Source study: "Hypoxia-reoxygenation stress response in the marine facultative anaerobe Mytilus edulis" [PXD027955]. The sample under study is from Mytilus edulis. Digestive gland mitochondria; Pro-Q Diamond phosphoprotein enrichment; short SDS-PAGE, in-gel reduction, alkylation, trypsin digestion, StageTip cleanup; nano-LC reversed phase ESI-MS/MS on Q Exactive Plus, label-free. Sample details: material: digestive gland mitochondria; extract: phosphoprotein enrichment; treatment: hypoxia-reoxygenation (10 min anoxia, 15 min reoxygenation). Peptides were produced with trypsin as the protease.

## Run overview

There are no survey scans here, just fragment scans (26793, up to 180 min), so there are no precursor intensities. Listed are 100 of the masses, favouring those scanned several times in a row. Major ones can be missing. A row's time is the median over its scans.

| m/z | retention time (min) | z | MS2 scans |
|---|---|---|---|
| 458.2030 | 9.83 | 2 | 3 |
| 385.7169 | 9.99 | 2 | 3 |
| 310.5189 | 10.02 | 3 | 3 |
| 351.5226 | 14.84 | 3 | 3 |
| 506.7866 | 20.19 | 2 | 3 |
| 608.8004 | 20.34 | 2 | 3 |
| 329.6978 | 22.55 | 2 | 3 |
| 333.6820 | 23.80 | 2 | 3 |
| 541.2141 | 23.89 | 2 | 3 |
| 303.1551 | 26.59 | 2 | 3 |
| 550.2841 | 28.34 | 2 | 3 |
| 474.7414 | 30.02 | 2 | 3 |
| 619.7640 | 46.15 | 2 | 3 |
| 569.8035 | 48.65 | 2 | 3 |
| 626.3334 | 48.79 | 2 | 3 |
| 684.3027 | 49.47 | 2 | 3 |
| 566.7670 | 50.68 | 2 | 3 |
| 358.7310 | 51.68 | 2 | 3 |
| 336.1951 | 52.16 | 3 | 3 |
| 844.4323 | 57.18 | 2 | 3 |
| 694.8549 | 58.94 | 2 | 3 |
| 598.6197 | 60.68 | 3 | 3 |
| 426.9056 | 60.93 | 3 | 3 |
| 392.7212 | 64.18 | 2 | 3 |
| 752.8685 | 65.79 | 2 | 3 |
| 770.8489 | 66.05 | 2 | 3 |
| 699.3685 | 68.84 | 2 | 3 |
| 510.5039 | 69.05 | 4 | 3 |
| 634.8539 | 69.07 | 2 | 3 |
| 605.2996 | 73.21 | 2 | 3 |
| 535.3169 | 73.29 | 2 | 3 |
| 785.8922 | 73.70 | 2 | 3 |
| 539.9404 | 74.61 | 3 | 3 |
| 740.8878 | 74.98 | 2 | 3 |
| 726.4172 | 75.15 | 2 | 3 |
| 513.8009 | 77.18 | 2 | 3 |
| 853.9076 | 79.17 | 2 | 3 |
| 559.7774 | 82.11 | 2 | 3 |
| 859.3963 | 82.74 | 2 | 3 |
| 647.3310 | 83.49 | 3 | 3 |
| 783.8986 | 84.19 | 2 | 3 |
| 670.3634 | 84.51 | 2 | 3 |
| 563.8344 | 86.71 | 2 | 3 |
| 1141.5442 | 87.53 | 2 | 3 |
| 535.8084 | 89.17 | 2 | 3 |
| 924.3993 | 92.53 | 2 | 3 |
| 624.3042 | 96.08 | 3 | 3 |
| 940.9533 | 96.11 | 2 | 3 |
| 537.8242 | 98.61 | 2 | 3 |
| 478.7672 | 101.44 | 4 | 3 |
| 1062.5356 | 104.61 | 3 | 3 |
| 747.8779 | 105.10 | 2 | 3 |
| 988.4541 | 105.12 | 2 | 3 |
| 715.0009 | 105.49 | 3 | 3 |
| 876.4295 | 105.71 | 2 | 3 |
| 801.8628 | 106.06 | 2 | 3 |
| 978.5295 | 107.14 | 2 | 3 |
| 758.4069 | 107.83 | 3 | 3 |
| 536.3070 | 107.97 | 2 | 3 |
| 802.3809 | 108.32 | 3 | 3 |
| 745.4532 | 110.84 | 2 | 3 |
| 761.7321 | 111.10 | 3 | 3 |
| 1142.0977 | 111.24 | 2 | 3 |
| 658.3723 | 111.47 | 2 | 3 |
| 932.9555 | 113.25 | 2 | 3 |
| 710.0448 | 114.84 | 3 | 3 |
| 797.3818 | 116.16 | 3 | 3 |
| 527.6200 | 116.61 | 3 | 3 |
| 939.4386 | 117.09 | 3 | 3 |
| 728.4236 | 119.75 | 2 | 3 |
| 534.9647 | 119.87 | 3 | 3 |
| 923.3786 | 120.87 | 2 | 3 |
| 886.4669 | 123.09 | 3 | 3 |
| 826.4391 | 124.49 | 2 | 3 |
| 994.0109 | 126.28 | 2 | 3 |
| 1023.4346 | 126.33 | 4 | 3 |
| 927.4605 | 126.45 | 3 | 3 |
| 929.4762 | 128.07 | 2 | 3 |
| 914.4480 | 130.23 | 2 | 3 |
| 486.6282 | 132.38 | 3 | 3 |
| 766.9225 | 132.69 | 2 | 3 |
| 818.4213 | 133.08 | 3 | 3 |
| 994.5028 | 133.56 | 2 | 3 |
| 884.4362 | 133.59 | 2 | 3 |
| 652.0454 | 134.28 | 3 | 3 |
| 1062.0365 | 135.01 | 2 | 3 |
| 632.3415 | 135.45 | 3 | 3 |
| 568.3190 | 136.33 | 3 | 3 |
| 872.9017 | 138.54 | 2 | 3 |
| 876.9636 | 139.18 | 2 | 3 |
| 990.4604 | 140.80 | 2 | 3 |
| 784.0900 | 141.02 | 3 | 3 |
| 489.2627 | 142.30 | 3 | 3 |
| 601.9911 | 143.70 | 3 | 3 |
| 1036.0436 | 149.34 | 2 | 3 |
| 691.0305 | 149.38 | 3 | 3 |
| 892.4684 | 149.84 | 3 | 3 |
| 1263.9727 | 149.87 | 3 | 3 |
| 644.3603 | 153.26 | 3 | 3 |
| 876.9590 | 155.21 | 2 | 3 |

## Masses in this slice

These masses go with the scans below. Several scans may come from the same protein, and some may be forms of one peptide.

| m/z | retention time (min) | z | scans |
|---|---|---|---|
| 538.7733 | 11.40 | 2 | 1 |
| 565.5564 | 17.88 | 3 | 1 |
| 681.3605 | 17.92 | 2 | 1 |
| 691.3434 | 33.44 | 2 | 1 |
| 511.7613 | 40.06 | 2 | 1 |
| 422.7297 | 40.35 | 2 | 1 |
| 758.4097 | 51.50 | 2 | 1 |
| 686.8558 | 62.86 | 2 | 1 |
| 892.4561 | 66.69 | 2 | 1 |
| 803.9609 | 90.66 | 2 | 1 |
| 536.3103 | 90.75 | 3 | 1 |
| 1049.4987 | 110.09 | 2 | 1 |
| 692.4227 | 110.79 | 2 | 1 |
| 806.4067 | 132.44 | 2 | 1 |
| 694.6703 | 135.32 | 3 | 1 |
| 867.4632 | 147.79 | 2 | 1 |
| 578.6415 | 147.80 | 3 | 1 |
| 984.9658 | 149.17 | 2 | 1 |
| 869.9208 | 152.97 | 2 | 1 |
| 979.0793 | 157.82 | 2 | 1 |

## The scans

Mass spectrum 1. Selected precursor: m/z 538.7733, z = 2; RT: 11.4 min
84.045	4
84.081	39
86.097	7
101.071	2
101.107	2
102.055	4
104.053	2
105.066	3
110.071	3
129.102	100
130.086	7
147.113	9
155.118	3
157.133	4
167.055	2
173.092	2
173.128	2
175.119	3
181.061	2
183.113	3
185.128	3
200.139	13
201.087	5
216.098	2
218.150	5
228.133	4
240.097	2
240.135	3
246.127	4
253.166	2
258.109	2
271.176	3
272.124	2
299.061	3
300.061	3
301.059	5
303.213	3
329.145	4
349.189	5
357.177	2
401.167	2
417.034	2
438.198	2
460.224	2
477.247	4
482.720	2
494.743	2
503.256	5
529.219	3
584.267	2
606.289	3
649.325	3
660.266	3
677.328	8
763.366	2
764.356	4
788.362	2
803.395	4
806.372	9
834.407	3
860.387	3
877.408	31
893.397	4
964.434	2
Peak labels: 147.113 [y1] | 218.150 [y2] | 349.189 [y3] | 477.247 [y4] | 606.289 [y5] | 677.328 [y6] | 806.372 [y7] | 877.408 [y8] | 503.256 [y9²⁺] | 200.139 [b2] | 271.176 [b3] | 129.102 [y1-H2O] | 130.086 [y1-NH3] | 460.224 [y4-NH3] | 788.362 [y7-H2O] | 860.387 [y8-NH3] | 494.743 [y9-NH3²⁺] | 183.113 [b2-NH3] | 253.166 [b3-H2O] | 272.124 [internal AEA] | 329.145 [internal AEQ] | 401.167 [internal AEAE] | 84.045 [immonium E-H2O] | 84.081 [immonium K-NH3] | 101.071 [immonium Q] | 101.107 [immonium K] | 102.055 [immonium E] | 104.053 [immonium M]
Peptide call: AKAEAEQMAK, probability 99%
Protein: FLOT (MEDL_56872, A0A8S3UFP1)

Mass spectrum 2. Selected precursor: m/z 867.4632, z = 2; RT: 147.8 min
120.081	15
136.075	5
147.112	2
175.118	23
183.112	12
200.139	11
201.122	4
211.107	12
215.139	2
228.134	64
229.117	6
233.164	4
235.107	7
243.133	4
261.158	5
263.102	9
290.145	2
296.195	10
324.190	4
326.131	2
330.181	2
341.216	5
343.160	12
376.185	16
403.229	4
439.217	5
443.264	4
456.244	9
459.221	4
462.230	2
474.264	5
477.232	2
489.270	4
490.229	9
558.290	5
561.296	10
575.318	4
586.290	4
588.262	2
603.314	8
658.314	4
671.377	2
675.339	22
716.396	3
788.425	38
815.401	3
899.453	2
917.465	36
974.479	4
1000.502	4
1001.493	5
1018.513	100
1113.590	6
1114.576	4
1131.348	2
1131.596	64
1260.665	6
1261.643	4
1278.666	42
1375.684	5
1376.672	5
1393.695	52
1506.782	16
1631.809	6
Peak labels: 175.118 [y1] | 290.145 [y2] | 403.229 [y3] | 474.264 [y4] | 561.296 [y5] | 675.339 [y6] | 788.425 [y7] | 917.465 [y8] | 1018.513 [y9] | 1131.596 [y10] | 1278.666 [y11] | 1393.695 [y12] | 1506.782 [y13] | 228.134 [b2] | 341.216 [b3] | 456.244 [b4] | 603.314 [b5] | 716.396 [b6] | 658.314 [y6-NH3] | 899.453 [y8-H2O] | 1000.502 [y9-H2O] | 1001.493 [y9-NH3] | 1113.590 [y10-H2O] | 1114.576 [y10-NH3] | 1261.643 [y11-NH3] | 1375.684 [y12-H2O] | 1376.672 [y12-NH3] | 211.107 [b2-NH3] | 324.190 [b3-NH3] | 439.217 [b4-NH3] | 586.290 [b5-NH3] | 200.139 [a2] | 575.318 [a5] | 201.122 [internal ID-CO] | 215.139 [internal LT] | 229.117 [internal ID] | 233.164 [internal FL-CO] | 235.107 [internal DF-CO] | 243.133 [internal EL] | 261.158 [internal FL] | 263.102 [internal DF] | 343.160 [internal NID] | 376.185 [internal IDF] | 477.232 [internal DFLT] | 489.270 [internal IDFL] | 490.229 [internal NIDF] | 120.081 [immonium F]
Peptide call: LNIDFLTELNSALDR, probability 90%
Protein: ECI1_2 (MEDL_64476, A0A8S3V8X7)

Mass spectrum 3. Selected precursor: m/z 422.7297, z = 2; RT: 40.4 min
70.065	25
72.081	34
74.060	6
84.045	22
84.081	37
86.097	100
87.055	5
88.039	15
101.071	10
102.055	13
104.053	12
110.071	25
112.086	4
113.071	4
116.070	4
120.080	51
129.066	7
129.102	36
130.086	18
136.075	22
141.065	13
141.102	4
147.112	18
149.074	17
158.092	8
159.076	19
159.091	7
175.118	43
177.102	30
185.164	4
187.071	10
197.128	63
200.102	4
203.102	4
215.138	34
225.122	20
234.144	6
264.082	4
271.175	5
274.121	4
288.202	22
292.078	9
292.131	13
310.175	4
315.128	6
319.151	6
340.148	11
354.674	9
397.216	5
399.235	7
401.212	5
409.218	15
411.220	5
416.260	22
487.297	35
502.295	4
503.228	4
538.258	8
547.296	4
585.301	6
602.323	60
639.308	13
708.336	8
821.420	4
Peak labels: 175.118 [y1] | 288.202 [y2] | 416.260 [y3] | 487.297 [y4] | 602.323 [y5] | 158.092 [y1-NH3] | 271.175 [y2-NH3] | 399.235 [y3-NH3] | 585.301 [y5-NH3] | 225.122 [b2-H2O] | 340.148 [b3-H2O] | 102.055 [a1] | 215.138 [a2] | 315.128 [internal DAQ] | 84.045 [immonium E-H2O] | 86.097 [immonium L/I] | 88.039 [immonium D] | 101.071 [immonium Q] | 112.086 [immonium R-NH3]
Peptide call: ELDAQIR, probability 95%
Protein: FLOT (MEDL_56872, A0A8S3UFP1)

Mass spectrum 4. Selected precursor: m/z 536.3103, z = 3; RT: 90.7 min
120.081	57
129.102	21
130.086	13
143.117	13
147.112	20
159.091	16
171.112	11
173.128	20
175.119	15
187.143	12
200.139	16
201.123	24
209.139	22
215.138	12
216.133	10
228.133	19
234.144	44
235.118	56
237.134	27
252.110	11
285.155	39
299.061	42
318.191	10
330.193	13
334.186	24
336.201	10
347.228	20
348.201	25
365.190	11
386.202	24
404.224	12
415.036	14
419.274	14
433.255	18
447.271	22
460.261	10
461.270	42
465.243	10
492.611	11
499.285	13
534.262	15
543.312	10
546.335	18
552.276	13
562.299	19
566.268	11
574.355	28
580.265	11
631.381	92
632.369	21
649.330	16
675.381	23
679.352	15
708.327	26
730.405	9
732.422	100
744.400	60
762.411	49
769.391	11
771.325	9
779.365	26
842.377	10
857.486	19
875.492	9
Peak labels: 147.112 [y1] | 234.144 [y2] | 347.228 [y3] | 461.270 [y4] | 574.355 [y5] | 631.381 [y6] | 732.422 [y7] | 348.201 [b3] | 447.271 [b4] | 546.335 [b5] | 675.381 [b6] | 762.411 [b7] | 875.492 [b8] | 129.102 [y1-H2O] | 130.086 [y1-NH3] | 216.133 [y2-H2O] | 330.193 [b3-H2O] | 744.400 [b7-H2O] | 857.486 [b8-H2O] | 419.274 [a4] | 143.117 [internal GI-CO] | 171.112 [internal GI] | 173.128 [internal SL-CO] | 187.143 [internal LT-CO] | 200.139 [internal IN-CO] | 201.123 [internal SL] | 209.139 [internal HV-CO] | 215.138 [internal LT] | 228.133 [internal IN] | 235.118 [internal PH] | 237.134 [internal HV] | 285.155 [internal GIN] | 334.186 [internal PHV] | 336.201 [internal HVV] | 386.202 [internal TGIN] | 433.255 [internal PHVV] | 465.243 [internal HVVE] | 562.299 [internal PHVVE] | 649.330 [internal PHVVES]
Peptide call: IPHVVESLTGINISK, probability 99%
Protein: FLOT (MEDL_56872, A0A8S3UFP1)

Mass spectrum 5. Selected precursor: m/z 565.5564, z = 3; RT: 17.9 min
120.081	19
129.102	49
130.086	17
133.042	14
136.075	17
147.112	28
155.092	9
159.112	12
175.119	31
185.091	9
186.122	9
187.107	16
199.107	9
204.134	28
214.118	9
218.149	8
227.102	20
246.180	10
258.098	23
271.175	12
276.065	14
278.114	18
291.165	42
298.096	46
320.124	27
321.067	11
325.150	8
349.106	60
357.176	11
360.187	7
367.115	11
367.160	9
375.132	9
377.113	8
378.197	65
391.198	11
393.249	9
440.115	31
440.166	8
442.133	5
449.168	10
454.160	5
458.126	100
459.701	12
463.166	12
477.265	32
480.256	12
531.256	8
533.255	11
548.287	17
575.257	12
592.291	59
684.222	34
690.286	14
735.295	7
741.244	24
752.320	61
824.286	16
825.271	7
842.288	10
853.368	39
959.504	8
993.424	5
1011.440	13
Peak labels: 147.112 [y1] | 204.134 [y2] | 291.165 [y3] | 378.197 [y4] | 477.265 [y5] | 592.291 [y6] | 752.320 [y7] | 853.368 [y8] | 1011.440 [y10] | 298.096 [b2] | 458.126 [b3] | 684.222 [b5] | 741.244 [b6] | 842.288 [b7] | 129.102 [y1-H2O] | 130.086 [y1-NH3] | 186.122 [y2-H2O] | 187.107 [y2-NH3] | 360.187 [y4-H2O] | 735.295 [y7-NH3] | 993.424 [y10-H2O] | 690.286 [y13-H2O²⁺] | 440.115 [b3-H2O] | 824.286 [b7-H2O] | 463.166 [b8-H2O²⁺] | 199.107 [internal PE-CO] | 227.102 [internal PE] | 276.065 [internal C[+57.0215]D] | 321.067 [internal C[+57.0215]C[+57.0215]] | 375.132 [internal C[+57.0215]DV] | 377.113 [internal TC[+57.0215]D] | 133.042 [immonium C(cam)]
Peptide call: HC[+57.0215]C[+57.0215]PEGTTC[+57.0215]DVSSGK, probability 99%
Protein: GRN (MEDL_54207, A0A8S3U820)

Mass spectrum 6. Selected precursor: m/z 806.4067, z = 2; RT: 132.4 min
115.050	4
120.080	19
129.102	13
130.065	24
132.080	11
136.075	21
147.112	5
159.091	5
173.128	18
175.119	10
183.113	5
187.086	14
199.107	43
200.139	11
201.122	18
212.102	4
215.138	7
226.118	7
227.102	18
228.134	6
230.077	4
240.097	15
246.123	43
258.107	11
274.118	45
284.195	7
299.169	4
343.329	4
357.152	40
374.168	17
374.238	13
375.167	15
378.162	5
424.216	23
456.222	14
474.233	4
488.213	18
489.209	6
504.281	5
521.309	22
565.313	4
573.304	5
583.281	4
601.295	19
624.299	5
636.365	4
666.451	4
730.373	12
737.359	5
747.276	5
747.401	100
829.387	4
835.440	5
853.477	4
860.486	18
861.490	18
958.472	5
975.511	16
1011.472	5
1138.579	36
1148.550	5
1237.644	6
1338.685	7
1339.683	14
Peak labels: 147.112 [y1] | 374.238 [y3] | 521.309 [y4] | 747.401 [y6] | 860.486 [y7] | 975.511 [y8] | 1138.579 [y9] | 1237.644 [y10] | 1338.685 [y11] | 274.118 [b2] | 375.167 [b3] | 474.233 [b4] | 129.102 [y1-H2O] | 504.281 [y4-NH3] | 730.373 [y6-NH3] | 357.152 [b3-H2O] | 456.222 [b4-H2O] | 246.123 [a2] | 173.128 [internal TV-CO] | 183.113 [internal TV-H2O] | 199.107 [internal PE-CO] | 200.139 [internal NL-CO] | 201.122 [internal TV] | 227.102 [internal PE] | 228.134 [internal NL] | 374.168 [internal PEF] | 378.162 [internal VYD] | 488.213 [internal PEFN] | 601.295 [internal PEFNL] | 120.080 [immonium F] | 136.075 [immonium Y] | 159.091 [immonium W] | 861.490 [y7 iso1]
Peptide call: SWTVYDIPEFNLK, probability 99%
Protein: Non-lysosomal glucosylceramidase (MEDL_4566, A0A8S3Q1Q2)

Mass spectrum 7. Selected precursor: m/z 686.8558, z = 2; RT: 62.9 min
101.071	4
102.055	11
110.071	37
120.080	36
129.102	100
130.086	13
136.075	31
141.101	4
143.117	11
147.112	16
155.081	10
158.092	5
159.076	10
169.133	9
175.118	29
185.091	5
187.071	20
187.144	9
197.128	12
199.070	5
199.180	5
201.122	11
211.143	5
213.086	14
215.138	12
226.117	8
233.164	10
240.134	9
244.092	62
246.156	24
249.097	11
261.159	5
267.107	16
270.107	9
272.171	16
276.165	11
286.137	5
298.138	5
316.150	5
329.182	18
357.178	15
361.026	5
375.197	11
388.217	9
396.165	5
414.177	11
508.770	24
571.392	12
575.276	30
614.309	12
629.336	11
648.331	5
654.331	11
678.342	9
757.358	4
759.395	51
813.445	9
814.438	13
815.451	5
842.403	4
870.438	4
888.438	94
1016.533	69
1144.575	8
Peak labels: 175.118 [y1] | 246.156 [y2] | 375.197 [y3] | 575.276 [y5] | 759.395 [y7] | 888.438 [y8] | 1016.533 [y9] | 508.770 [y9²⁺] | 629.336 [y12²⁺] | 187.071 [b2] | 244.092 [b3] | 357.178 [b4] | 614.309 [b6] | 158.092 [y1-NH3] | 159.076 [a2] | 329.182 [a4] | 678.342 [prec-NH3²⁺] | 102.055 [immonium E]
Peptide call: DAGIKEAIAEEAR, probability 99%
Protein: FLOT (MEDL_56872, A0A8S3UFP1)

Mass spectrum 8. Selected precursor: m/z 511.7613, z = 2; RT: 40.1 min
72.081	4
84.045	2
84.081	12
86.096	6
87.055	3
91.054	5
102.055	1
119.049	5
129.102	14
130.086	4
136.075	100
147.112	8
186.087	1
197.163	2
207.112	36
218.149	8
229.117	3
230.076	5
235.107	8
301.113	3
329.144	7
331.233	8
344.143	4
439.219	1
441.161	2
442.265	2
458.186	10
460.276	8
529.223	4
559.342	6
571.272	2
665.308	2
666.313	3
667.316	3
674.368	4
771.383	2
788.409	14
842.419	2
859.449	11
Peak labels: 147.112 [y1] | 218.149 [y2] | 331.233 [y3] | 460.276 [y4] | 559.342 [y5] | 674.368 [y6] | 788.409 [y7] | 859.449 [y8] | 235.107 [b2] | 129.102 [y1-H2O] | 130.086 [y1-NH3] | 442.265 [y4-H2O] | 771.383 [y7-NH3] | 842.419 [y8-NH3] | 207.112 [a2] | 186.087 [internal AN] | 229.117 [internal VE] | 230.076 [internal ND] | 301.113 [internal AND] | 329.144 [internal NDV] | 344.143 [internal DVE] | 458.186 [internal NDVE] | 72.081 [immonium V] | 84.045 [immonium E-H2O] | 84.081 [immonium K-NH3] | 86.096 [immonium L/I] | 87.055 [immonium N] | 102.055 [immonium E] | 136.075 [immonium Y]
Peptide call: YANDVEIAK, probability 99%
Protein: FLOT (MEDL_56872, A0A8S3UFP1)

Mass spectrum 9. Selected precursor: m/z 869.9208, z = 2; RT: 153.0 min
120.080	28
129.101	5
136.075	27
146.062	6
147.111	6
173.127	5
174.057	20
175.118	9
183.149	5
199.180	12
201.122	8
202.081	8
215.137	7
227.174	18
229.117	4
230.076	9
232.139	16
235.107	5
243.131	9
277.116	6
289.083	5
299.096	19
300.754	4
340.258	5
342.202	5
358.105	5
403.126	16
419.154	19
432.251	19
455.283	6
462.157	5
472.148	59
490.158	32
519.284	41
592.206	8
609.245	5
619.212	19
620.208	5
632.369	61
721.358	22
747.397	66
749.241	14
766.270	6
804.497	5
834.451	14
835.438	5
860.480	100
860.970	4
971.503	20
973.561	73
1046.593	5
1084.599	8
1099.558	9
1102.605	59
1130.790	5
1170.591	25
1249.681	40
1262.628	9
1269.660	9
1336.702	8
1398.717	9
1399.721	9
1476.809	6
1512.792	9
Peak labels: 175.118 [y1] | 232.139 [y2] | 432.251 [y4] | 519.284 [y5] | 632.369 [y6] | 747.397 [y7] | 860.480 [y8] | 973.561 [y9] | 1102.605 [y10] | 1249.681 [y11] | 1336.702 [y12] | 174.057 [b1] | 289.083 [b2] | 403.126 [b3] | 490.158 [b4] | 766.270 [b6] | 1084.599 [y10-H2O] | 472.148 [b4-H2O] | 619.212 [b5-H2O] | 749.241 [b6-NH3] | 146.062 [a1] | 173.127 [internal LS-CO] | 201.122 [internal LS] | 202.081 [internal NS] | 215.137 [internal EI-CO] | 229.117 [internal LD] | 230.076 [internal DN] | 235.107 [internal SF] | 243.131 [internal EI] | 277.116 [internal FE] | 342.202 [internal ILD] | 455.283 [internal ILDL] | 120.080 [immonium F]
Peptide call: [+42.0106]-MDNSFEILDLSSLGR, probability 99%
Protein: FUNDC1 (MEDL_69069, A0A8S3VQY7)
Probable second peptide in the scan: LILEVAQHLGENFVR [z=2] - 227.174 [b2] | 340.258 [b3] | 721.358 [y6] | 971.503 [y8] | 1099.558 [y9] | 1170.591 [y10] | 1269.660 [y11]

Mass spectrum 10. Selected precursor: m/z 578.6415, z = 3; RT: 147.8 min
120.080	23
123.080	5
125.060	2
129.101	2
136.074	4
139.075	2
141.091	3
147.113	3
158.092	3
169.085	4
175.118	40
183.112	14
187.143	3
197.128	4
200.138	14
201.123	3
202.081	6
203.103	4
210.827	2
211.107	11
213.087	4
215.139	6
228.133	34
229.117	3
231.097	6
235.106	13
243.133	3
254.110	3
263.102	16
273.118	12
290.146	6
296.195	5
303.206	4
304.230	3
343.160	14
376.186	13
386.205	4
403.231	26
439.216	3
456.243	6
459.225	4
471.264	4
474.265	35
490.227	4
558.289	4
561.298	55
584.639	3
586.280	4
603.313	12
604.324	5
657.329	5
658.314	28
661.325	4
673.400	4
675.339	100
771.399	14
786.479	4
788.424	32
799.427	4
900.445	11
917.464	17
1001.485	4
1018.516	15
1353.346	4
The same neutral mass as scan 2, at another charge and at about the same time. The peaks in common include scan 2's y2, y3, y4, y5, y6, y7, y8 and y9.
Peak labels: 175.118 [y1] | 290.146 [y2] | 403.231 [y3] | 474.265 [y4] | 561.298 [y5] | 675.339 [y6] | 788.424 [y7] | 917.464 [y8] | 1018.516 [y9] | 228.133 [b2] | 456.243 [b4] | 603.313 [b5] | 158.092 [y1-NH3] | 273.118 [y2-NH3] | 386.205 [y3-NH3] | 657.329 [y6-H2O] | 658.314 [y6-NH3] | 771.399 [y7-NH3] | 900.445 [y8-NH3] | 1001.485 [y9-NH3] | 211.107 [b2-NH3] | 439.216 [b4-NH3] | 586.280 [b5-NH3] | 799.427 [b7-H2O] | 200.138 [a2] | 187.143 [internal LT-CO] | 197.128 [internal LT-H2O] | 201.123 [internal ID-CO] | 202.081 [internal NS] | 203.103 [internal TE-CO] | 213.087 [internal TE-H2O] | 215.139 [internal LT] | 229.117 [internal ID] | 231.097 [internal TE] | 235.106 [internal DF-CO] | 243.133 [internal EL] | 263.102 [internal DF] | 343.160 [internal NID] | 376.186 [internal IDF] | 490.227 [internal NIDF] | 120.080 [immonium F]
Peptide call: LNIDFLTELNSALDR, probability 99%
Protein: ECI1_2 (MEDL_64476, A0A8S3V8X7)

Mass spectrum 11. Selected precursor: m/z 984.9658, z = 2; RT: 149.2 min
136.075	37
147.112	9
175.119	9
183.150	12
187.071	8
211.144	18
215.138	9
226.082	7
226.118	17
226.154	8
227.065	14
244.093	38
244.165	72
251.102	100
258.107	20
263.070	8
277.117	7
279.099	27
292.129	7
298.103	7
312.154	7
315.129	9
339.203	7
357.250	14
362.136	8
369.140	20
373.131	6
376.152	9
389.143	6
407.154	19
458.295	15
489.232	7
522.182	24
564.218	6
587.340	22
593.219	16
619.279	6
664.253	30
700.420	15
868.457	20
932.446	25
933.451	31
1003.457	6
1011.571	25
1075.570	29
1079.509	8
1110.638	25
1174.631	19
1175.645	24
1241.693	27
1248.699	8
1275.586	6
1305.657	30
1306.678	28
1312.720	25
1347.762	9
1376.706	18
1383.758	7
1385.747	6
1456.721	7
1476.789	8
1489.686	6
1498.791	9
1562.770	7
Peak labels: 147.112 [y1] | 244.165 [y2] | 357.250 [y3] | 458.295 [y4] | 587.340 [y5] | 700.420 [y6] | 1075.570 [y9] | 1174.631 [y10] | 1305.657 [y11] | 1376.706 [y12] | 1562.770 [y14] | 279.099 [b2] | 407.154 [b3] | 522.182 [b4] | 593.219 [b5] | 664.253 [b6] | 226.154 [y2-H2O] | 1011.571 [y9-CH4SO] | 1110.638 [y10-CH4SO] | 1312.720 [y12-CH4SO] | 1383.758 [y13-CH4SO] | 389.143 [b3-H2O] | 251.102 [a2] | 183.150 [internal LP-CO] | 187.071 [internal DA] | 211.144 [internal LP] | 215.138 [internal TL] | 244.093 [internal QD] | 258.107 [internal DAA] | 263.070 [internal DM[+15.9949]] | 292.129 [internal YQ] | 315.129 [internal QDA] | 362.136 [internal VDM[+15.9949]] | 376.152 [internal DM[+15.9949]I] | 489.232 [internal DM[+15.9949]IL] | 136.075 [immonium Y]
Peptide call: DYQDAAMVDM[+15.9949]ILETLPK, probability 99%
Protein: FLOT (MEDL_56872, A0A8S3UFP1)

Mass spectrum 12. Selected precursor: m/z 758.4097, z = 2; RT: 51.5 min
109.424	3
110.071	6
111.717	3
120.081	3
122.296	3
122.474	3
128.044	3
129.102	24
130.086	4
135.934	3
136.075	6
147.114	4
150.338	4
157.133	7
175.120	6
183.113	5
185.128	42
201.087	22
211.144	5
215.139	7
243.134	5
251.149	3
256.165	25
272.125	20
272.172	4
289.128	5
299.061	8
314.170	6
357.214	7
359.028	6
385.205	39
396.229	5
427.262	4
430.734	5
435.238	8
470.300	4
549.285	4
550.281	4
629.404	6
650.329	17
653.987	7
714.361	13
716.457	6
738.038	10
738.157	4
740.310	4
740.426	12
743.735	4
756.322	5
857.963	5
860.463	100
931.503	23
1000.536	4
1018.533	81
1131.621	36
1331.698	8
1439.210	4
Peak labels: 147.114 [y1] | 435.238 [y3] | 549.285 [y4] | 650.329 [y5] | 860.463 [y7] | 430.734 [y7²⁺] | 931.503 [y8] | 1018.533 [y9] | 1131.621 [y10] | 1331.698 [y12] | 185.128 [b2] | 256.165 [b3] | 385.205 [b4] | 129.102 [y1-H2O] | 130.086 [y1-NH3] | 1000.536 [y9-H2O] | 157.133 [a2] | 357.214 [a4] | 201.087 [internal AE] | 211.144 [internal PL] | 215.139 [internal LT] | 243.134 [internal EI] | 272.125 [internal AAE] | 314.170 [internal AEI] | 714.361 [internal PLTNC[+57.0215]K]
Peptide call: IAAEISAPLTNC[+57.0215]KK, probability 99%
Protein: FLOT (MEDL_56872, A0A8S3UFP1)

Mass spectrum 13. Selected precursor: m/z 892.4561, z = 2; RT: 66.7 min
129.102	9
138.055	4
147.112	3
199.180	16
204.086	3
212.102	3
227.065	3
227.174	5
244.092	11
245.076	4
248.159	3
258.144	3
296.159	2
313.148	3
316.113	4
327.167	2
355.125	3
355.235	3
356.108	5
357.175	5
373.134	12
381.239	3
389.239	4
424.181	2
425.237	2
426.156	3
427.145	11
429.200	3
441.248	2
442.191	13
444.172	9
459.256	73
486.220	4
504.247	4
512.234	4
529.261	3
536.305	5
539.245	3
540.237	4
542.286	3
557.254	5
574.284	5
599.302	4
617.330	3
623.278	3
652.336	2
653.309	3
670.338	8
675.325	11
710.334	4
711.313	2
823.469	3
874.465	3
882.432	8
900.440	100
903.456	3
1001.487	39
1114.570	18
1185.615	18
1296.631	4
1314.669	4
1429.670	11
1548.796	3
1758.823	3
Peak labels: 147.112 [y1] | 248.159 [y2] | 459.256 [y4] | 574.284 [y5] | 675.325 [y6] | 900.440 [y8] | 1001.487 [y9] | 1114.570 [y10] | 1185.615 [y11] | 1429.670 [y13] | 227.174 [b2] | 355.235 [b3] | 599.302 [b5] | 670.338 [b6] | 129.102 [y1-H2O] | 441.248 [y4-H2O] | 557.254 [y5-NH3] | 882.432 [y8-H2O] | 1296.631 [y12-H2O] | 652.336 [b6-H2O] | 653.309 [b6-NH3] | 199.180 [a2] | 212.102 [internal PN] | 227.065 [internal DE-H2O] | 244.092 [internal QD] | 245.076 [internal DE] | 313.148 [internal PNT] | 316.113 [internal DEA] | 327.167 [internal TPQ] | 355.125 [internal QDE-H2O] | 357.175 [internal IQD] | 373.134 [internal QDE] | 429.200 [internal DEAL] | 442.191 [internal PQTD] | 444.172 [internal QDEA] | 486.220 [internal IQDE] | 539.245 [internal PQTDP]
Peptide call: LIQDEALTPQTDPNTK, probability 99%
Protein: CSAD (MEDL_24586, A0A8S3RQ79)

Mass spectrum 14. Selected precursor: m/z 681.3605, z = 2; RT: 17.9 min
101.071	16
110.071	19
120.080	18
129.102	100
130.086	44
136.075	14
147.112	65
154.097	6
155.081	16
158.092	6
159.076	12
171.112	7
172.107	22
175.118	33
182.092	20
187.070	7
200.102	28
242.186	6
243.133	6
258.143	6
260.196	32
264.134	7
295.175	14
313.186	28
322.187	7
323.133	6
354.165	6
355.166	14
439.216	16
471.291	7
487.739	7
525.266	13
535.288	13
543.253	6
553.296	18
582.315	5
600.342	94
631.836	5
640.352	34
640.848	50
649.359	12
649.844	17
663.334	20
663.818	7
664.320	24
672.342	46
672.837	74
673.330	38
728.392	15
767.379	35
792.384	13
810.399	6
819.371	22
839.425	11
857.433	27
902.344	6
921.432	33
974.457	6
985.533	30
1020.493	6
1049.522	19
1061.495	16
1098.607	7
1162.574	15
Peak labels: 147.112 [y1] | 260.196 [y2] | 535.288 [y4] | 792.384 [y6] | 921.432 [y7] | 1049.522 [y8] | 525.266 [y8²⁺] | 200.102 [b2] | 313.186 [b3] | 974.457 [b8] | 129.102 [y1-H2O] | 130.086 [y1-NH3] | 242.186 [y2-H2O] | 471.291 [y4-CH4SO] | 728.392 [y6-CH4SO] | 857.433 [y7-CH4SO] | 985.533 [y8-CH4SO] | 1098.607 [y9-CH4SO] | 182.092 [b2-H2O] | 295.175 [b3-H2O] | 553.296 [b5-NH3] | 810.399 [b7-NH3] | 543.253 [b9-NH3²⁺] | 101.071 [a1] | 172.107 [a2] | 649.359 [prec-CH4SO²⁺] | 672.837 [prec-NH3²⁺]
Peptide call: QAIKEEQM[+15.9949]QIK, probability 99%
Protein: FLOT (MEDL_56872, A0A8S3UFP1)

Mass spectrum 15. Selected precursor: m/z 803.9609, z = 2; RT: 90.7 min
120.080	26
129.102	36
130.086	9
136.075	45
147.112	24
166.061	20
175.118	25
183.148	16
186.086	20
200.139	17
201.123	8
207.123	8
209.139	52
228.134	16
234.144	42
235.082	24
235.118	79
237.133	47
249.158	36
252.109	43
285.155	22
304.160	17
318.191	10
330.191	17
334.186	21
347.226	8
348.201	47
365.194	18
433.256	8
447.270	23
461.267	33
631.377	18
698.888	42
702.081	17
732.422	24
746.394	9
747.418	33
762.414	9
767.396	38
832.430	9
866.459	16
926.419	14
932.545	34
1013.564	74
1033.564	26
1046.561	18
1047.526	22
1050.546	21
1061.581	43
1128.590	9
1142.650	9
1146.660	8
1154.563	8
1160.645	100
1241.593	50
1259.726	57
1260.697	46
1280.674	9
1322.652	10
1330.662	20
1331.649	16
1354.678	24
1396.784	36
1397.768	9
The same neutral mass as scan 4, in a different charge state and at about the same time. Shared peaks include scan 4's b4, b7, y1, y2, y3, y4, y6 and y7.
Peak labels: 147.112 [y1] | 234.144 [y2] | 347.226 [y3] | 461.267 [y4] | 631.377 [y6] | 732.422 [y7] | 932.545 [y9] | 1061.581 [y10] | 1160.645 [y11] | 1259.726 [y12] | 1396.784 [y13] | 698.888 [y13²⁺] | 747.418 [y14²⁺] | 348.201 [b3] | 447.270 [b4] | 762.414 [b7] | 1033.564 [b10] | 1146.660 [b11] | 1260.697 [b12] | 129.102 [y1-H2O] | 130.086 [y1-NH3] | 1142.650 [y11-H2O] | 330.191 [b3-H2O] | 183.148 [a2] | 200.139 [internal IN-CO] | 201.123 [internal SL] | 207.123 [internal PH-CO] | 209.139 [internal HV-CO] | 228.134 [internal IN] | 235.118 [internal PH] | 237.133 [internal HV] | 285.155 [internal GIN] | 334.186 [internal PHV] | 433.256 [internal PHVV]
Peptide call: IPHVVESLTGINISK, probability 99%
Protein: FLOT (MEDL_56872, A0A8S3UFP1)

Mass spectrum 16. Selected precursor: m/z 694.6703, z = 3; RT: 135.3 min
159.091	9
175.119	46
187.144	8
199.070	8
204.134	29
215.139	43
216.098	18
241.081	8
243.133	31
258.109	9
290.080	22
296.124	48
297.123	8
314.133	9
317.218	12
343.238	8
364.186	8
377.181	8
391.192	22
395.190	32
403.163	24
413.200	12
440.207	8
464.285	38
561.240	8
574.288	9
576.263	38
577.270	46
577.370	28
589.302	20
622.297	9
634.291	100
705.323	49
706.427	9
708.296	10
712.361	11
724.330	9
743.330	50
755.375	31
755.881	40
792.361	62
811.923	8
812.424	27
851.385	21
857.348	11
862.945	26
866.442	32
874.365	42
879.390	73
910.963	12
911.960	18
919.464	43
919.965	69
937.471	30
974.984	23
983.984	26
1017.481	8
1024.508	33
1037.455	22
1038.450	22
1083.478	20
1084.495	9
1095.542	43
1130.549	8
Peak labels: 204.134 [y2] | 317.218 [y3] | 464.285 [y4] | 577.370 [y5] | 866.442 [y7] | 937.471 [y8] | 1024.508 [y9] | 1095.542 [y10] | 743.330 [b7] | 874.365 [b8] | 919.464 [y8-H2O] | 857.348 [b8-NH3] | 403.163 [internal C[+57.0215]EL]
Peptide call: IQGSNQDMLASAC[+57.0215]ELFLGK, probability 99%
Protein: FLOT (MEDL_56872, A0A8S3UFP1)

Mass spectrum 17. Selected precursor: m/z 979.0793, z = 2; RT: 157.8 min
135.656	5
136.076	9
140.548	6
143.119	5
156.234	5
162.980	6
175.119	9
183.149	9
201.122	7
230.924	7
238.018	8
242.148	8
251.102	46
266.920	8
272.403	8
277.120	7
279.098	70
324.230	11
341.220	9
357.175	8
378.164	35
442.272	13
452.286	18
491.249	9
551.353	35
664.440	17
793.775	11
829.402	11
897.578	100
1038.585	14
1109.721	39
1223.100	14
Peak labels: 897.578 [y8] | 1109.721 [y10] | 279.098 [b2] | 378.164 [b3] | 491.249 [b4] | 829.402 [b8-H2O] | 251.102 [a2] | 201.122 [internal LS] | 242.148 [internal LQ] | 324.230 [internal PLL] | 341.220 [internal LQV] | 357.175 [internal LGEG] | 452.286 [internal PLLQ] | 551.353 [internal PLLQV] | 664.440 [internal PLLQVL] | 136.076 [immonium Y]
Peptide call: DYVLGEGILVPLLQVLSK selected as M+1, probability 80%
Protein: Importin subunit alpha (MEDL_35633, A0A8S3SQD9), if the peptide is right

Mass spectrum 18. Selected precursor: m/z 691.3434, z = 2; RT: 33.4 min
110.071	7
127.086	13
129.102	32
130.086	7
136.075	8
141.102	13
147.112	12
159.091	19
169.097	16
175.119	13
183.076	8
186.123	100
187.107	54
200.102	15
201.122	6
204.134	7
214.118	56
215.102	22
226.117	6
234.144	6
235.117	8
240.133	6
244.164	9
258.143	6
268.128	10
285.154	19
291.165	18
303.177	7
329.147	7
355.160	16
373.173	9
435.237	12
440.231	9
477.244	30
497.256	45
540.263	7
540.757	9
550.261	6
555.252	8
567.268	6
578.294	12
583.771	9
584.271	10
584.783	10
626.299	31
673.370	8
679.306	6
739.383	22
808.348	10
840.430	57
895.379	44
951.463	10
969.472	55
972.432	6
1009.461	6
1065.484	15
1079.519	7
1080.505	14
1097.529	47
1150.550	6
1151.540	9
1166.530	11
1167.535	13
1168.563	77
Peak labels: 175.119 [y1] | 303.177 [y2] | 440.231 [y3] | 497.256 [y4] | 626.299 [y5] | 739.383 [y6] | 840.430 [y7] | 969.472 [y8] | 1097.529 [y9] | 1168.563 [y10] | 584.783 [y10²⁺] | 214.118 [b2] | 285.154 [b3] | 540.263 [b10²⁺] | 951.463 [y8-H2O] | 1080.505 [y9-NH3] | 540.757 [y9-NH3²⁺] | 1150.550 [y10-H2O] | 1151.540 [y10-NH3] | 268.128 [b3-NH3] | 186.123 [a2] | 200.102 [internal AQ] | 329.147 [internal AQE] | 110.071 [immonium H]
Peptide call: NVAQETLEGHQR, probability 99%
Protein: FLOT (MEDL_56872, A0A8S3UFP1)

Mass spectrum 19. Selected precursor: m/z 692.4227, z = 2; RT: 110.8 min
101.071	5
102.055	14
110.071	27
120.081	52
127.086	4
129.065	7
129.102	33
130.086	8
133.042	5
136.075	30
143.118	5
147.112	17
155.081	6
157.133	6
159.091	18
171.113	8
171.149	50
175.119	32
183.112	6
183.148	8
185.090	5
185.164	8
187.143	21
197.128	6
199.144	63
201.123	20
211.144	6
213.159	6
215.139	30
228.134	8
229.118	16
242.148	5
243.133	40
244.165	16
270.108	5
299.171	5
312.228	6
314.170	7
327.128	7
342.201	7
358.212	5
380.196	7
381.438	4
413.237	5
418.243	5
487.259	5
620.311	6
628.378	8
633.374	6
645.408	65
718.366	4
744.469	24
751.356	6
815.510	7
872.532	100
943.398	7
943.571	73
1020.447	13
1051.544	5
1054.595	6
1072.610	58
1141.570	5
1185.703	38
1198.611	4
Peak labels: 175.119 [y1] | 645.408 [y5] | 744.469 [y6] | 815.510 [y7] | 872.532 [y8] | 943.571 [y9] | 1072.610 [y10] | 1185.703 [y11] | 199.144 [b2] | 312.228 [b3] | 418.243 [y3-NH3] | 628.378 [y5-NH3] | 1054.595 [y10-H2O] | 171.149 [a2] | 101.071 [internal AG-CO] | 129.065 [internal AG] | 143.118 [internal AV-CO] | 171.113 [internal AV] | 183.148 [internal PI-CO] | 185.164 [internal VI-CO] | 197.128 [internal VP] | 211.144 [internal PI] | 213.159 [internal VI] | 215.139 [internal IE-CO] | 228.134 [internal GAV] | 243.133 [internal IE] | 299.171 [internal AGAV] | 314.170 [internal IEA] | 342.201 [internal VIE] | 358.212 [internal PIF] | 413.237 [internal VIEA] | 102.055 [immonium E] | 120.081 [immonium F]
Peptide call: VVIEAGAVPIFIR, probability 99%
Protein: Importin subunit alpha (MEDL_35633, A0A8S3SQD9)

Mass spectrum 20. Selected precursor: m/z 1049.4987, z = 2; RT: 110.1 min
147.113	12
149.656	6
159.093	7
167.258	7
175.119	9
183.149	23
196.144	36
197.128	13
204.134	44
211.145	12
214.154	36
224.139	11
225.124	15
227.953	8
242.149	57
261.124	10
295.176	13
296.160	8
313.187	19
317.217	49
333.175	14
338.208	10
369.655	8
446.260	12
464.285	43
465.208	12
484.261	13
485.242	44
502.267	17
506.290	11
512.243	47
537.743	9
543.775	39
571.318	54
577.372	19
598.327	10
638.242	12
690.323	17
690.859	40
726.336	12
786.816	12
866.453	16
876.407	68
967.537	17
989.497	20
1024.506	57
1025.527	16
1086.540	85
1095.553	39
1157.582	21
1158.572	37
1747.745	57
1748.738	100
Relative to scan 16, this peptide measures about 15.99 Da heavier. The peaks in common include that scan's y2, y3, y4, y5, y7, y9 and y10.
Peak labels: 147.113 [y1] | 204.134 [y2] | 317.217 [y3] | 464.285 [y4] | 577.372 [y5] | 866.453 [y7] | 1024.506 [y9] | 1095.553 [y10] | 242.149 [b2] | 224.139 [b2-H2O] | 225.124 [b2-NH3] | 214.154 [a2]
Peptide call: IQGSNQDM[+15.9949]LASAC[+57.0215]ELFLGK, probability 99%
Protein: FLOT (MEDL_56872, A0A8S3UFP1)

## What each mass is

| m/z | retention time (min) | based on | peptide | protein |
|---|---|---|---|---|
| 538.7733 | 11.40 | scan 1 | AKAEAEQMAK | FLOT (A0A8S3UFP1) |
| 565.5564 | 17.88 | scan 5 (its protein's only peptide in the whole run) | HC[+57.0215]C[+57.0215]PEGTTC[+57.0215]DVSSGK | GRN (A0A8S3U820) (rests on one peptide) |
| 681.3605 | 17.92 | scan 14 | QAIKEEQM[+15.9949]QIK | FLOT (A0A8S3UFP1) |
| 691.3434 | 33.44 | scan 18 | NVAQETLEGHQR | FLOT (A0A8S3UFP1) |
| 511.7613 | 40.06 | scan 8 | YANDVEIAK | FLOT (A0A8S3UFP1) |
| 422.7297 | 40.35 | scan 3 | ELDAQIR | FLOT (A0A8S3UFP1) |
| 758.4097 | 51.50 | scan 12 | IAAEISAPLTNC[+57.0215]KK | FLOT (A0A8S3UFP1) |
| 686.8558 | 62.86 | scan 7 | DAGIKEAIAEEAR | FLOT (A0A8S3UFP1) |
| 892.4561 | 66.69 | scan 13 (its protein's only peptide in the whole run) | LIQDEALTPQTDPNTK | CSAD (A0A8S3RQ79) (rests on one peptide) |
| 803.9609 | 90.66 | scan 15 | IPHVVESLTGINISK | FLOT (A0A8S3UFP1) |
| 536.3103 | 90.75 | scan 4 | IPHVVESLTGINISK | FLOT (A0A8S3UFP1) |
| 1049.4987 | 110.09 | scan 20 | IQGSNQDM[+15.9949]LASAC[+57.0215]ELFLGK | FLOT (A0A8S3UFP1) |
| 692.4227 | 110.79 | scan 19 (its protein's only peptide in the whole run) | VVIEAGAVPIFIR | Importin subunit alpha (A0A8S3SQD9) (rests on one peptide) |
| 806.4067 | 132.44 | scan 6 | SWTVYDIPEFNLK | Non-lysosomal glucosylceramidase (A0A8S3Q1Q2) |
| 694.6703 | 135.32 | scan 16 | IQGSNQDMLASAC[+57.0215]ELFLGK | FLOT (A0A8S3UFP1) |
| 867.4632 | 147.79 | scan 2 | LNIDFLTELNSALDR | ECI1_2 (A0A8S3V8X7) |
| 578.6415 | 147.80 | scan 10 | LNIDFLTELNSALDR | ECI1_2 (A0A8S3V8X7) |
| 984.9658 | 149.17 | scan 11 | DYQDAAMVDM[+15.9949]ILETLPK | FLOT (A0A8S3UFP1) |
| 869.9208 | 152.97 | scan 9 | [+42.0106]-MDNSFEILDLSSLGR | FUNDC1 (A0A8S3VQY7) |
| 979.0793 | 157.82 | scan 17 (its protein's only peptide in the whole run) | DYVLGEGILVPLLQVLSK selected as M+1 (uncertain) | Importin subunit alpha (A0A8S3SQD9), if the peptide is right (rests on one peptide) |

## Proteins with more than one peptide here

- Scans 1, 3, 4, 7, 8, 11, 12, 14, 15, 16, 18 and 20: 10 peptides of FLOT (MEDL_56872, A0A8S3UFP1). These scans cover residues 68-86, 93-104, 213-225, 230-238, 274-284, 305-311, 358-367, 374-404 and 431-445 of its 453 residues.